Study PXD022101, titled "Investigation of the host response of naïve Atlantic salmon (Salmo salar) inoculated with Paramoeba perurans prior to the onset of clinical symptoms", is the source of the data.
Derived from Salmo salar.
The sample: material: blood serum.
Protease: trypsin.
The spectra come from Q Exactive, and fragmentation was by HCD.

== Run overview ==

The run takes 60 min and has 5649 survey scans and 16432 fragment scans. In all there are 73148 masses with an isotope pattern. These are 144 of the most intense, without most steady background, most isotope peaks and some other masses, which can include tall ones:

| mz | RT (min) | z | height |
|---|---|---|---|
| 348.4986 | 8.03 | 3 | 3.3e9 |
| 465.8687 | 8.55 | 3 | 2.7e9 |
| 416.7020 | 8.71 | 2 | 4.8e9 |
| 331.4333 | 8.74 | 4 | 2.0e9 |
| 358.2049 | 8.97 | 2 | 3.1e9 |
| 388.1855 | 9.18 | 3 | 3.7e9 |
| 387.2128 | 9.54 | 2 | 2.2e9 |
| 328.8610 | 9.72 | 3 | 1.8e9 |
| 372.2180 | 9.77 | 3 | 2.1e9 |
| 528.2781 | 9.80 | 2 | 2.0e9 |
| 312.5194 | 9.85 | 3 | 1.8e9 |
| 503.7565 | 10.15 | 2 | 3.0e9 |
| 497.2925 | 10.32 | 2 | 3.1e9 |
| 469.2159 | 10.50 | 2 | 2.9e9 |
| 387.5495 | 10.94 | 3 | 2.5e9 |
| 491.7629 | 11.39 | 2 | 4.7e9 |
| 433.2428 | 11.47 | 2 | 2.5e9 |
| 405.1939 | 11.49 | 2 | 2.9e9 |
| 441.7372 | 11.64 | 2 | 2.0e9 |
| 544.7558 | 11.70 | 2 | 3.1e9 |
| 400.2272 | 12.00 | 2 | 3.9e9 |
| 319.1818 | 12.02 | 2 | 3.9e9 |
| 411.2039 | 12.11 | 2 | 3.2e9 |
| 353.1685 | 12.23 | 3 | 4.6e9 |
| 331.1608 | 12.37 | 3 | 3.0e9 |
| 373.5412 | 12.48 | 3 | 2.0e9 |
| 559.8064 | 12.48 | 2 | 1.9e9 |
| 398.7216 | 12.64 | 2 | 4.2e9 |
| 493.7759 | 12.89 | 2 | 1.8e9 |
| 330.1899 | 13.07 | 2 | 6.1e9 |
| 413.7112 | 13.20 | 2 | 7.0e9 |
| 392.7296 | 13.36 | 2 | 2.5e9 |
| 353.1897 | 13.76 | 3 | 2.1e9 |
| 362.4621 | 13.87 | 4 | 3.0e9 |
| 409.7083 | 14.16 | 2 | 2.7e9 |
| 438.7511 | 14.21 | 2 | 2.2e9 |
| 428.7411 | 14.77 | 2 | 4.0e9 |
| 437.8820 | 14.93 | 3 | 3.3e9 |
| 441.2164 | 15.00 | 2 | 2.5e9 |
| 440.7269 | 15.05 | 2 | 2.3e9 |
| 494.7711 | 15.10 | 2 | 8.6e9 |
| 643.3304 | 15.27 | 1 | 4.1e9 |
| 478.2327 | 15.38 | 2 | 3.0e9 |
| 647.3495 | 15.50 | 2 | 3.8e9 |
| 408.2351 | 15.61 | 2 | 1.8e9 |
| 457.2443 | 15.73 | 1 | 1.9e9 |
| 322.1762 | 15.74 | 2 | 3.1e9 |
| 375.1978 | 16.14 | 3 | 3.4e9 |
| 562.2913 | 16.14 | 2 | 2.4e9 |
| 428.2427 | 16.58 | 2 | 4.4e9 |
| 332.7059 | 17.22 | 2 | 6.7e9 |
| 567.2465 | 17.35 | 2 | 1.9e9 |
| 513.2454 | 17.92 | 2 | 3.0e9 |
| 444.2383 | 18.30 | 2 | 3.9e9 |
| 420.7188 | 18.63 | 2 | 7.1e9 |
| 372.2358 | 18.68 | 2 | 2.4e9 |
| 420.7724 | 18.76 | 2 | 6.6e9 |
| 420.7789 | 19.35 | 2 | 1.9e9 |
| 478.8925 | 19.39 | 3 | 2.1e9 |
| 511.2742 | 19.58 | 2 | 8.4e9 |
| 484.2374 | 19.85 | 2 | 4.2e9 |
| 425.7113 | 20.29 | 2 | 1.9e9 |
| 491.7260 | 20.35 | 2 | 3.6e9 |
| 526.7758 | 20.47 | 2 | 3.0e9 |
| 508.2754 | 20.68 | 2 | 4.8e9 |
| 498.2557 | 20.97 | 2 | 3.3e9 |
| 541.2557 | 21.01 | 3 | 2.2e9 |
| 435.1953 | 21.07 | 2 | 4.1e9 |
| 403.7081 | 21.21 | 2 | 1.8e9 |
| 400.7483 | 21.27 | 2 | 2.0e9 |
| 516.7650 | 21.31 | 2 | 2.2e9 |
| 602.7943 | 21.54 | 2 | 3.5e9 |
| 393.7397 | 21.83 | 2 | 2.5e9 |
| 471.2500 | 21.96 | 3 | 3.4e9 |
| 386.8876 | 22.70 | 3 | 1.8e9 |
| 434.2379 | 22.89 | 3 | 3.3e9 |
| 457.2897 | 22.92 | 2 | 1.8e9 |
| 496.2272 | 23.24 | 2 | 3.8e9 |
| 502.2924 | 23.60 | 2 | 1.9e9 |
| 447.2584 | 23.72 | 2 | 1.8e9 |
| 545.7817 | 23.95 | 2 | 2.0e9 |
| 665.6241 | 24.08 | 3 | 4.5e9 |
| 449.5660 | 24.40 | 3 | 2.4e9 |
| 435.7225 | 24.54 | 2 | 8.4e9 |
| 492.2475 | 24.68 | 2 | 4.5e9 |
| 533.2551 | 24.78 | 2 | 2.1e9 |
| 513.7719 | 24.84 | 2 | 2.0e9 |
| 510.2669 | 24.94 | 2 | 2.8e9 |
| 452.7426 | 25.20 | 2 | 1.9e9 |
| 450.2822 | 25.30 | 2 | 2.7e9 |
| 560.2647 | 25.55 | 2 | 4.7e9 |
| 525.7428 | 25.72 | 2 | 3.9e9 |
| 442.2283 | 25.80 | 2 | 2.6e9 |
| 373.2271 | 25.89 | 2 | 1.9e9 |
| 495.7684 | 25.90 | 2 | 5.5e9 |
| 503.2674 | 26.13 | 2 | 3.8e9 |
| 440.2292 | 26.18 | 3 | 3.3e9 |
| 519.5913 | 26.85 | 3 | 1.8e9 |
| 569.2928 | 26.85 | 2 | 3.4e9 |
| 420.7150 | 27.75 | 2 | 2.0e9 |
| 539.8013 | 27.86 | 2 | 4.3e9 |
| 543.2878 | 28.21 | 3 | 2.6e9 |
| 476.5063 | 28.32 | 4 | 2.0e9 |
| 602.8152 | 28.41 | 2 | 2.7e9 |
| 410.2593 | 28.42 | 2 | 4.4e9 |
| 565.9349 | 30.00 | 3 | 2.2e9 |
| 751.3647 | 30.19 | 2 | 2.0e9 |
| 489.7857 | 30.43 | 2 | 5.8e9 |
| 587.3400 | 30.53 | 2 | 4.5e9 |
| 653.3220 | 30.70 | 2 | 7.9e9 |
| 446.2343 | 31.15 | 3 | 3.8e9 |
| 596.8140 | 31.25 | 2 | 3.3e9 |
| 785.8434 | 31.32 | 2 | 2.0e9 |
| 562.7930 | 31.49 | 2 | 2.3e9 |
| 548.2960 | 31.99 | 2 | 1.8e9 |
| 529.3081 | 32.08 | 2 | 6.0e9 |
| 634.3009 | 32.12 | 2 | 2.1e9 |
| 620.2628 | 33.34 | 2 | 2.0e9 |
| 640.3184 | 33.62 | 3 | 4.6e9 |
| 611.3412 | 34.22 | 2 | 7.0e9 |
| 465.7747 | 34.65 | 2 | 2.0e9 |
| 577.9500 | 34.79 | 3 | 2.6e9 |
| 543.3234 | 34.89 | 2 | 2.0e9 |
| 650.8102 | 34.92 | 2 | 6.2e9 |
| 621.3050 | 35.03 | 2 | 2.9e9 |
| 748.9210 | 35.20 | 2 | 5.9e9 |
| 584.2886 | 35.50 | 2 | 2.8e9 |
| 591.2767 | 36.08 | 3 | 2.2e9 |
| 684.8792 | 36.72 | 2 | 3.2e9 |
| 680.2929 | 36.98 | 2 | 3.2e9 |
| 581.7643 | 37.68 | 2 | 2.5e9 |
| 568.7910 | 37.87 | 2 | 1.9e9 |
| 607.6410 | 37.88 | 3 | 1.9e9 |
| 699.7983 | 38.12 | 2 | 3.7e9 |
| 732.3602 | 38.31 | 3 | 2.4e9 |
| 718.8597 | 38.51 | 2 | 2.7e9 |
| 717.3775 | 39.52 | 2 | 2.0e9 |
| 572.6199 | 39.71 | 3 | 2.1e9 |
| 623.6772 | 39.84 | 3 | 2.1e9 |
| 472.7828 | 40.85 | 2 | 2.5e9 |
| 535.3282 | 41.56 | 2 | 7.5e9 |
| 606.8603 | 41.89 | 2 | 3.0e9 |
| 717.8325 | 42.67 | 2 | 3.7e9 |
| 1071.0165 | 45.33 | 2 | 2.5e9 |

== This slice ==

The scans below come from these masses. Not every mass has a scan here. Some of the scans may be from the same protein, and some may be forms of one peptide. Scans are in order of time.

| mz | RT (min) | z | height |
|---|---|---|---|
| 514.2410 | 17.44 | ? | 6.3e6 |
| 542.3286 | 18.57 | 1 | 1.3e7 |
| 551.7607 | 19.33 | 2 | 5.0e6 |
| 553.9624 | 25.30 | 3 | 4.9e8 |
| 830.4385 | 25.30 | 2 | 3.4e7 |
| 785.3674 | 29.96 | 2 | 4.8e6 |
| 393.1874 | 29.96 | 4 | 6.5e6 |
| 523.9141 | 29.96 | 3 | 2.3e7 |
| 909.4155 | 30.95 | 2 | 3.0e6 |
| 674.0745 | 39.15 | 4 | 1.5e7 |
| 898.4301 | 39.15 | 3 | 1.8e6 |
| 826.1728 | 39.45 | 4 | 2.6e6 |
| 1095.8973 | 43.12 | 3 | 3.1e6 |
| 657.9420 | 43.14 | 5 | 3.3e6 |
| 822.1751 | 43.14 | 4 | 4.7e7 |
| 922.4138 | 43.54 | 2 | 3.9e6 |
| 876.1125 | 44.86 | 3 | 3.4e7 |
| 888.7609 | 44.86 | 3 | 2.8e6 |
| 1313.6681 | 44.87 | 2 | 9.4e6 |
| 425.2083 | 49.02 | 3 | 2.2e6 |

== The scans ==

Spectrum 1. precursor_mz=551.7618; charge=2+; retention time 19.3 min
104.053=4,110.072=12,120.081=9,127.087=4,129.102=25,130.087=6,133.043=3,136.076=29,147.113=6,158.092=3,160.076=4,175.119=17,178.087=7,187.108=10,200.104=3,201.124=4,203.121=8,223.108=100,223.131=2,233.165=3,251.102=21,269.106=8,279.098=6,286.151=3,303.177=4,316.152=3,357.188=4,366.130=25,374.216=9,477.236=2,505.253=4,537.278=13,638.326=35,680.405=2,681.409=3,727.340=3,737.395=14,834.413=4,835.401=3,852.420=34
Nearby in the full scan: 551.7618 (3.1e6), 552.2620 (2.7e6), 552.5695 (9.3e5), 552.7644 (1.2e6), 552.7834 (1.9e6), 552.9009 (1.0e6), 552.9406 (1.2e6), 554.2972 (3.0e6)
Assignment: SYDVTYAQR
Confidence in the match: 0.99
Protein: Collagen alpha-1(VI) chain (col6a1, A0ABM3EGZ3)
Fragment matches: immonium Y (136.076), y1-NH3 (158.092), y1 (175.119), internal AQ (200.104), internal VT (201.124), a2 (223.108), b2 (251.102), internal YD (279.098), y2-NH3 (286.151), y2 (303.177), internal DVT (316.152), y3-NH3 (357.188), b3 (366.130), y3 (374.216), y4 (537.278), y5 (638.326), y6 (737.395), y7-H2O (834.413), y7-NH3 (835.401), y7 (852.420)

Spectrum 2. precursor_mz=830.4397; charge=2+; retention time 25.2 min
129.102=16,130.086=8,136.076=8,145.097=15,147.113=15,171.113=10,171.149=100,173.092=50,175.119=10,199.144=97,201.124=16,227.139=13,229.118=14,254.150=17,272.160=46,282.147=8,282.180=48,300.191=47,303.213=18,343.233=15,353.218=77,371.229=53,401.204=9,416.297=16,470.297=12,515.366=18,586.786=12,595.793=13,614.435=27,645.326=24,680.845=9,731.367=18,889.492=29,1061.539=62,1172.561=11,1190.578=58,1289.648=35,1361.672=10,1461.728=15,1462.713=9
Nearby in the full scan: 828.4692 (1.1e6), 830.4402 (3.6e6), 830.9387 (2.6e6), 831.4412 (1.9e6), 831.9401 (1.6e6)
Assignment: VVTAVEGDC[Carbamidomethyl]DVVLRK
Confidence in the match: 0.99
Protein: Alpha-2-HS-glycoprotein 2 (ahsg2, A0A1S3R078)
Fragment matches: y1-H2O (129.102), y1-NH3 (130.086), internal TA-CO (145.097), y1 (147.113), internal AV (171.113), a2 (171.149), internal TA (173.092), b2 (199.144), internal VT (201.124), internal VE (229.118), internal VTA-H2O (254.150), internal VTA (272.160), b3-H2O (282.180), b3 (300.191), y2 (303.213), a4 (343.233), b4-H2O (353.218), b4 (371.229), internal TAVE (401.204), y3 (416.297), b5 (470.297), y4 (515.366), y10-H2O²⁺ (586.786), y10²⁺ (595.793), y5 (614.435), y11²⁺ (645.326), y12²⁺ (680.845), y13²⁺ (731.367), y7 (889.492), y9 (1061.539), y10-H2O (1172.561), y10 (1190.578), y11 (1289.648), y13 (1461.728)

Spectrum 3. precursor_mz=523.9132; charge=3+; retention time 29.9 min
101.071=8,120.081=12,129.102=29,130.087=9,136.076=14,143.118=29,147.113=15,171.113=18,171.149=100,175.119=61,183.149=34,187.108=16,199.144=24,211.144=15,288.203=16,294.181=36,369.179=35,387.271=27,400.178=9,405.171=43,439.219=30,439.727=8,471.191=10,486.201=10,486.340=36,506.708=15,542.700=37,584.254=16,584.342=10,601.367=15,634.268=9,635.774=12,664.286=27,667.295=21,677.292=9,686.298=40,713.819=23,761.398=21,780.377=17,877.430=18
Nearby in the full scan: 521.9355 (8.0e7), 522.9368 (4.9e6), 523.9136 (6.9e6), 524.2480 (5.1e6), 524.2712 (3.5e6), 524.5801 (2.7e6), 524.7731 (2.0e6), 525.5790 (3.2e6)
Against scan 2, this peptide measures about 90.15 Da lighter. Recurring here: that scan's b2. Shifted by that mass, divided by the ion's charge: that scan's y12²⁺ to 635.774 (y11²⁺ here), y13²⁺ to 686.298 (y12²⁺ here).
Assignment: VVTAVEGDC[Carbamidomethyl]DVVLR with a calcium ion in place of two protons (+37.947 Da); the site is not settled
Confidence in the match: 0.90
Protein: Alpha-2-HS-glycoprotein 2 (ahsg2, A0A1S3R078)
Fragment matches: internal AV-CO (143.118), internal AV (171.113), a2 (171.149), y1 (175.119), b2 (199.144), y2 (288.203), y3 (387.271), y8²⁺ (486.201), y4 (486.340), y5-NH3 (584.342), y5 (601.367), y11²⁺ (635.774), y12-H2O²⁺ (677.292), y12²⁺ (686.298), y6 (761.398)

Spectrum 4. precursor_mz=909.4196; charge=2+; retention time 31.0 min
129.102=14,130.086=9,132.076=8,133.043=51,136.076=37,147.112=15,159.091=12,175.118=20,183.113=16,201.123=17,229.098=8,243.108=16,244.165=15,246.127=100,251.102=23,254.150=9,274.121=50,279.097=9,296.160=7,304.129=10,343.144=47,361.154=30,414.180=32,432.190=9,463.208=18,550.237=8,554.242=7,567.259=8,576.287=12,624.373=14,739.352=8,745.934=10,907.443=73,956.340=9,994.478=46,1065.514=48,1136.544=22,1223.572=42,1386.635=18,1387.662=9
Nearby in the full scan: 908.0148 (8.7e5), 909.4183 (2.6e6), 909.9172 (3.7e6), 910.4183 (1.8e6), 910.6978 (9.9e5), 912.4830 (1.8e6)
Assignment: C[Carbamidomethyl]LSAYSAASPAYIC[Carbamidomethyl]QR
Confidence in the match: 0.99
Protein: Endonuclease domain-containing 1 protein (ENDD1, C0HBR4)
Fragment matches: a1 (133.043), immonium Y (136.076), y1 (175.118), internal LS-H2O (183.113), internal LS (201.123), a2 (246.127), internal YS (251.102), b2 (274.121), b3-H2O (343.144), b3 (361.154), b4-H2O (414.180), b4 (432.190), y3 (463.208), y4 (576.287), y5 (739.352), y7 (907.443), y8 (994.478), y9 (1065.514), y10 (1136.544), y11 (1223.572), y12 (1386.635)

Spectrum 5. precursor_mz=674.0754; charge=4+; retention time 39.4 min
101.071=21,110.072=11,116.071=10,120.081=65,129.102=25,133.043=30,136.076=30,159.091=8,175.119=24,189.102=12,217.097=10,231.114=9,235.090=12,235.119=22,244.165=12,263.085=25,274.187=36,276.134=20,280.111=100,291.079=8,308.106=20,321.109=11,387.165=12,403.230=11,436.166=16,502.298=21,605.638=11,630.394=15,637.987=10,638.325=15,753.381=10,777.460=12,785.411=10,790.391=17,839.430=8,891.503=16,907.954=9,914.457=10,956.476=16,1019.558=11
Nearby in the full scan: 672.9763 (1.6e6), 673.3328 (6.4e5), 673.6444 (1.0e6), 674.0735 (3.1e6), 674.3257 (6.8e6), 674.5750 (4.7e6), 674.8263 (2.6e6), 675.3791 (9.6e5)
Assignment: C[Carbamidomethyl]FQFQAPHVESDEVQNFKVEVR
Confidence in the match: 0.99
Protein: Alpha-2-macroglobulin isoform X2 (LOC106612536, A0ABM3FAW6)
Fragment matches: immonium Q (101.071), immonium H (110.072), immonium F (120.081), a1 (133.043), y1 (175.119), internal PH (235.119), y2 (274.187), internal FQ (276.134), a2 (280.111), b2 (308.106), y3 (403.230), b3 (436.166), y4 (502.298), y15³⁺ (605.638), y5 (630.394), y16³⁺ (637.987), y16³⁺ 13C (638.325), y19³⁺ (753.381), y6 (777.460), y14²⁺ (839.430), y7 (891.503), y15²⁺ (907.954), y16²⁺ (956.476), y8 (1019.558)

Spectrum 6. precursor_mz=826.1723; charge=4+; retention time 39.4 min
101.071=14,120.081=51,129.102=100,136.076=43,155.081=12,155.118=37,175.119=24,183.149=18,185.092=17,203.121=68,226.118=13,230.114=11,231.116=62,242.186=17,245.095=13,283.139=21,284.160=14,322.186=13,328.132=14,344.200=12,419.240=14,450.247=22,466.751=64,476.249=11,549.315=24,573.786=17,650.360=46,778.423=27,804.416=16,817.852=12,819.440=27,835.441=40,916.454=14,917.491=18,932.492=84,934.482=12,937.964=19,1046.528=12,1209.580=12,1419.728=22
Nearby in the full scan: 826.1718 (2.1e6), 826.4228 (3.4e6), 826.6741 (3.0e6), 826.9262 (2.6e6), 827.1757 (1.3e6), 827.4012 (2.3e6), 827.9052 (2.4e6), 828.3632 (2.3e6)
Assignment: VMIKPYSPM[Oxidation]TFVQTDKPIYNPGQTVQFR
Confidence in the match: 0.99
Protein: Alpha-2-macroglobulin isoform X2 (LOC106612536, A0ABM3FAW6)
Fragment matches: immonium Q (101.071), immonium F (120.081), immonium Y (136.076), internal PG (155.081), y1 (175.119), internal SP (185.092), a2 (203.121), internal QT (230.114), b2 (231.116), internal IK (242.186), internal PM[Oxidation] (245.095), internal PGQ (283.139), y2 (322.186), b3 (344.200), y3 (450.247), y8²⁺ (466.751), internal KPYS (476.249), y4 (549.315), b10-H2O²⁺ (573.786), y5 (650.360), y6 (778.423), b7 (819.440), y7 (835.441), y8 (932.492), y16-NH3²⁺ (937.964), y9 (1046.528), y10 (1209.580), y12 (1419.728)

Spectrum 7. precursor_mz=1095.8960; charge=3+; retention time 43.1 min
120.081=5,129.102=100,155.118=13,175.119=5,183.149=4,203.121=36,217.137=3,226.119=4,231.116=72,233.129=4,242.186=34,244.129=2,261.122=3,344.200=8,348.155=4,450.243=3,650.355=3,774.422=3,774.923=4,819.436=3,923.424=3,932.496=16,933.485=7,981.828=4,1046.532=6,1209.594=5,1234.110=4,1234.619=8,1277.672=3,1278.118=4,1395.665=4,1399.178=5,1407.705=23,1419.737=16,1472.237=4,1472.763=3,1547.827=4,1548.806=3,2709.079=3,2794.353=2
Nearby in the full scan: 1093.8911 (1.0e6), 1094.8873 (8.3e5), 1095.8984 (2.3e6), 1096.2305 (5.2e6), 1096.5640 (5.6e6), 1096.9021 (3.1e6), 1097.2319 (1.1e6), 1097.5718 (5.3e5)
Against scan 6, the neutral mass is about 15.99 Da lighter. Recurring here: that scan's b7, y1, y3, y5, y8, y9, y10 and y12.
Assignment: VMIKPYSPMTFVQTDKPIYNPGQTVQFR
Confidence in the match: 0.90
Protein: Alpha-2-macroglobulin isoform X2 (LOC106612536, A0ABM3FAW6)
Fragment matches: immonium F (120.081), y1 (175.119), a2 (203.121), b2 (231.116), internal PY-CO (233.129), internal IK (242.186), internal DK (244.129), internal PY (261.122), b3 (344.200), internal PYS (348.155), y3 (450.243), y5 (650.355), y13²⁺ (774.422), y13²⁺ 13C (774.923), b7 (819.436), y8 (932.496), y9 (1046.532), y10 (1209.594), y21²⁺ (1234.110), y21²⁺ 13C (1234.619), y24-NH3²⁺ (1399.178), y24²⁺ (1407.705), y12 (1419.737), y13 (1547.827)

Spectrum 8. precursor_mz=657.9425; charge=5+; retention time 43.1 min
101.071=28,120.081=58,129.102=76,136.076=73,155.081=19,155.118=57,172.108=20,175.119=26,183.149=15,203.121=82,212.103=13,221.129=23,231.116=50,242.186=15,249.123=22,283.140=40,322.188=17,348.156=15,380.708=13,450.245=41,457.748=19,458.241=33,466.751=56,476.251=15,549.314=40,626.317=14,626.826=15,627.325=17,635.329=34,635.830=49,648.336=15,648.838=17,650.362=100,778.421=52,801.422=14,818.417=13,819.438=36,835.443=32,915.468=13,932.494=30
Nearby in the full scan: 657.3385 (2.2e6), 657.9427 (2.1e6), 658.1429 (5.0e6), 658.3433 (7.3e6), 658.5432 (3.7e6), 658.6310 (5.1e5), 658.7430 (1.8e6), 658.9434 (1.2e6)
The same neutral mass as scan 7, at another charge and at about the same time. Recurring here: that scan's b2, b7, y1, y3, y5 and y8.
Assignment: VMIKPYSPMTFVQTDKPIYNPGQTVQFR
Confidence in the match: 0.90
Protein: Alpha-2-macroglobulin isoform X2 (LOC106612536, A0ABM3FAW6)
Fragment matches: immonium Q (101.071), immonium F (120.081), immonium Y (136.076), internal PG (155.081), y1 (175.119), a2 (203.121), internal NP (212.103), internal TF-CO (221.129), b2 (231.116), internal IK (242.186), internal TF (249.123), internal PGQ (283.140), y2 (322.188), internal PYS (348.156), y6-H2O²⁺ (380.708), y3 (450.245), y8-H2O²⁺ (457.748), y8-NH3²⁺ (458.241), y8²⁺ (466.751), internal KPYS (476.251), y4 (549.314), b11²⁺ (648.336), b11²⁺ 13C (648.838), y5 (650.362), y6 (778.421), y7-NH3 (818.417), b7 (819.438), y7 (835.443), y8-NH3 (915.468), y8 (932.494)

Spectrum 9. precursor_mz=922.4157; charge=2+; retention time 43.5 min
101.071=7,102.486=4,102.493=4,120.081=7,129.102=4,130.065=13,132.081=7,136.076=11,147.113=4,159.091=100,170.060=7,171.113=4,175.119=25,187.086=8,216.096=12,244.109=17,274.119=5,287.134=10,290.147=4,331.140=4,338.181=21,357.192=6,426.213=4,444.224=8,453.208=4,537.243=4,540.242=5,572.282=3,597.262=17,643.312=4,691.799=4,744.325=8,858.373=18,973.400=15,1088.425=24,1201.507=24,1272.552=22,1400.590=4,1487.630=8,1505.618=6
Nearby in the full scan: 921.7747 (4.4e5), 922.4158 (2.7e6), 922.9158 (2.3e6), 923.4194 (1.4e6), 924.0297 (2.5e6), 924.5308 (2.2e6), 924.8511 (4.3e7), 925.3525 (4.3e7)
Assignment: LGWSQALDDNFGSYDR
Confidence in the match: 0.99
Protein: Endonuclease domain-containing 1 protein (ENDD1, C0HBR4)
Fragment matches: immonium Q (101.071), immonium F (120.081), immonium Y (136.076), immonium W (159.091), b2 (171.113), y1 (175.119), internal SQ (216.096), internal GW (244.109), internal WS (274.119), internal SQA (287.134), y2 (290.147), internal GWS (331.140), b3 (357.192), b4-H2O (426.213), b4 (444.224), y3 (453.208), y4 (540.242), b5 (572.282), y5 (597.262), b6 (643.312), y12-H2O²⁺ (691.799), y6 (744.325), y7 (858.373), y8 (973.400), y9 (1088.425), y10 (1201.507), y11 (1272.552), y12 (1400.590), y13 (1487.630)

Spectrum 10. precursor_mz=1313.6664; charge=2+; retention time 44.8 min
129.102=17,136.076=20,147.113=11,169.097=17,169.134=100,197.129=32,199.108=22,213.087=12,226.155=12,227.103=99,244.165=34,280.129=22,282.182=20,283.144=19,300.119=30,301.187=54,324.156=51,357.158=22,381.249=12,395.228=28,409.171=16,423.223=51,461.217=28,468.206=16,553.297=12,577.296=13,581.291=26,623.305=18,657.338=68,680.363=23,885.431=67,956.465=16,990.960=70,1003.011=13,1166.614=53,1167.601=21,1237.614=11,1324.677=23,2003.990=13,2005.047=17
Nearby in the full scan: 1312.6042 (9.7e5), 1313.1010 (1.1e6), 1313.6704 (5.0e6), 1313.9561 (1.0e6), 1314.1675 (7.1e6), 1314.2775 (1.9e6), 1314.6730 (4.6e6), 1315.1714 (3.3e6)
Assignment: EAPEPVPDSPAIVSAPLAPMPVC[Carbamidomethyl]PGK
Confidence in the match: 0.90
Protein: Alpha-2-HS-glycoprotein 2 (ahsg2, A0A1S3R078)
Fragment matches: y1-H2O (129.102), y1 (147.113), b3-H2O (280.129), internal PAI (282.182), internal PDS (300.119), y3 (301.187), internal PEP (324.156), internal PVC[Carbamidomethyl] (357.158), internal PAIV (381.249), b4-H2O (409.171), internal PEPV (423.223), y4 (461.217), internal PDSPA (468.206), internal PDSPAI (581.291), b6 (623.305), y6 (657.338), y8 (885.431), y9 (956.465), y11 (1166.614), y13 (1324.677)

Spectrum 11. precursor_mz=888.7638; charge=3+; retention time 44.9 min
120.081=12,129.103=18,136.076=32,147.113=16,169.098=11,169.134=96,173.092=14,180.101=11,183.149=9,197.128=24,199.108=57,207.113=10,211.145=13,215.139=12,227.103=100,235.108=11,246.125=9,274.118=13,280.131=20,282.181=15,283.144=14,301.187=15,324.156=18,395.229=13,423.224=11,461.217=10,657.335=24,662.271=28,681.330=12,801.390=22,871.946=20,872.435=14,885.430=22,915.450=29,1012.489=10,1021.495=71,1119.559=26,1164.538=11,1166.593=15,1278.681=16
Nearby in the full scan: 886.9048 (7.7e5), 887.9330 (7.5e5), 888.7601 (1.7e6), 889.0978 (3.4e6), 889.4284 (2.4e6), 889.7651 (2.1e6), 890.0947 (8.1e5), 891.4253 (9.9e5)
Assignment: no reliable match

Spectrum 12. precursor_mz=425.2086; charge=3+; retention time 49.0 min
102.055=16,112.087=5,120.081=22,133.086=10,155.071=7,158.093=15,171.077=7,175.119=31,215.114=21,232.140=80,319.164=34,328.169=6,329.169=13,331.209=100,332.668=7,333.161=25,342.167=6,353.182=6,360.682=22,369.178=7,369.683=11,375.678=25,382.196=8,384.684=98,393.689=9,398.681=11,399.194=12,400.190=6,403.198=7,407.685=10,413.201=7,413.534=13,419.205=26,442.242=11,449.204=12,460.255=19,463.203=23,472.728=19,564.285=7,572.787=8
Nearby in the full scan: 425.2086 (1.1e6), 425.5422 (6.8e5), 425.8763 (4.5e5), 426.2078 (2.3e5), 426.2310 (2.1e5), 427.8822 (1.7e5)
Assignment: ESLFAIMEVGR, carrying a sodium ion in place of a proton (+21.982 Da) at an undetermined site
Confidence in the match: 0.85
Protein: Alpha-2-HS-glycoprotein 2 (ahsg2, A0A1S3R078)
Fragment matches: a1 (102.055), immonium R-NH3 (112.087), immonium F (120.081), y1-NH3 (158.093), y1 (175.119), y2-NH3 (215.114), y2 (232.140), y3 (331.209), y10³⁺ (382.196), y7²⁺ (399.194), precursor-H2O³⁺ (419.205), y8²⁺ (472.728), y10-NH3²⁺ (564.285), y10²⁺ (572.787)

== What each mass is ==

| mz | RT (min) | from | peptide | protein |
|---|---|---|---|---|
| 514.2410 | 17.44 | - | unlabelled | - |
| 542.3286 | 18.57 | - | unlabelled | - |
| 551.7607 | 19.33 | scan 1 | SYDVTYAQR | col6a1 |
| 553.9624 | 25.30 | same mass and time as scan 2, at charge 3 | VVTAVEGDC[Carbamidomethyl]DVVLRK | ahsg2 |
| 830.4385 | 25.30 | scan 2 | VVTAVEGDC[Carbamidomethyl]DVVLRK | ahsg2 |
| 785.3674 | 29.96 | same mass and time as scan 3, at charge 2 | VVTAVEGDC[Carbamidomethyl]DVVLR with a calcium ion in place of two protons (+37.947 Da) (unlocalised) | ahsg2 |
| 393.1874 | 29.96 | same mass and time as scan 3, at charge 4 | VVTAVEGDC[Carbamidomethyl]DVVLR with a calcium ion in place of two protons (+37.947 Da) (unlocalised) | ahsg2 |
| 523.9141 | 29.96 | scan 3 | VVTAVEGDC[Carbamidomethyl]DVVLR, carrying a calcium ion in place of two protons (+37.947 Da) at an undetermined site | ahsg2 |
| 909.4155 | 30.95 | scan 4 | C[Carbamidomethyl]LSAYSAASPAYIC[Carbamidomethyl]QR | ENDD1 |
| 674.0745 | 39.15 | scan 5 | C[Carbamidomethyl]FQFQAPHVESDEVQNFKVEVR | Alpha-2-macroglobulin isoform X2 (A0ABM3FAW6) |
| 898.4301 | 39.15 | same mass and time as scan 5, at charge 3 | C[Carbamidomethyl]FQFQAPHVESDEVQNFKVEVR | Alpha-2-macroglobulin isoform X2 (A0ABM3FAW6) |
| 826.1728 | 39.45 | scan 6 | VMIKPYSPM[Oxidation]TFVQTDKPIYNPGQTVQFR | Alpha-2-macroglobulin isoform X2 (A0ABM3FAW6) |
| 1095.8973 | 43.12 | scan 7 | VMIKPYSPMTFVQTDKPIYNPGQTVQFR | Alpha-2-macroglobulin isoform X2 (A0ABM3FAW6) |
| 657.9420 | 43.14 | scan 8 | VMIKPYSPMTFVQTDKPIYNPGQTVQFR | Alpha-2-macroglobulin isoform X2 (A0ABM3FAW6) |
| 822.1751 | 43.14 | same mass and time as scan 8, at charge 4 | VMIKPYSPMTFVQTDKPIYNPGQTVQFR | Alpha-2-macroglobulin isoform X2 (A0ABM3FAW6) |
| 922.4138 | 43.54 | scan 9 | LGWSQALDDNFGSYDR | ENDD1 |
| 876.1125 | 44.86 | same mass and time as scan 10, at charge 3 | EAPEPVPDSPAIVSAPLAPMPVC[Carbamidomethyl]PGK | ahsg2 |
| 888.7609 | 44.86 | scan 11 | unlabelled | - |
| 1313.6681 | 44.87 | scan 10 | EAPEPVPDSPAIVSAPLAPMPVC[Carbamidomethyl]PGK | ahsg2 |
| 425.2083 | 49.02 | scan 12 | ESLFAIMEVGR with a sodium ion in place of a proton (+21.982 Da); the site is not settled | ahsg2 |

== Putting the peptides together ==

- Scans 2, 3, 10 and 12: 4 peptides of Alpha-2-HS-glycoprotein 2 (ahsg2, A0A1S3R078). These scans cover residues 105-119, 173-183 and 349-374 of its 378 residues.
- Scans 4 and 9: 2 peptides of Endonuclease domain-containing 1 protein (ENDD1, C0HBR4). These scans cover residues 62-77 and 162-177 of its 313 residues.
- Scans 5, 6, 7 and 8: 2 peptides of Alpha-2-macroglobulin isoform X2 (LOC106612536, A0ABM3FAW6). These scans cover residues 85-106 and 118-145 of its 1463 residues.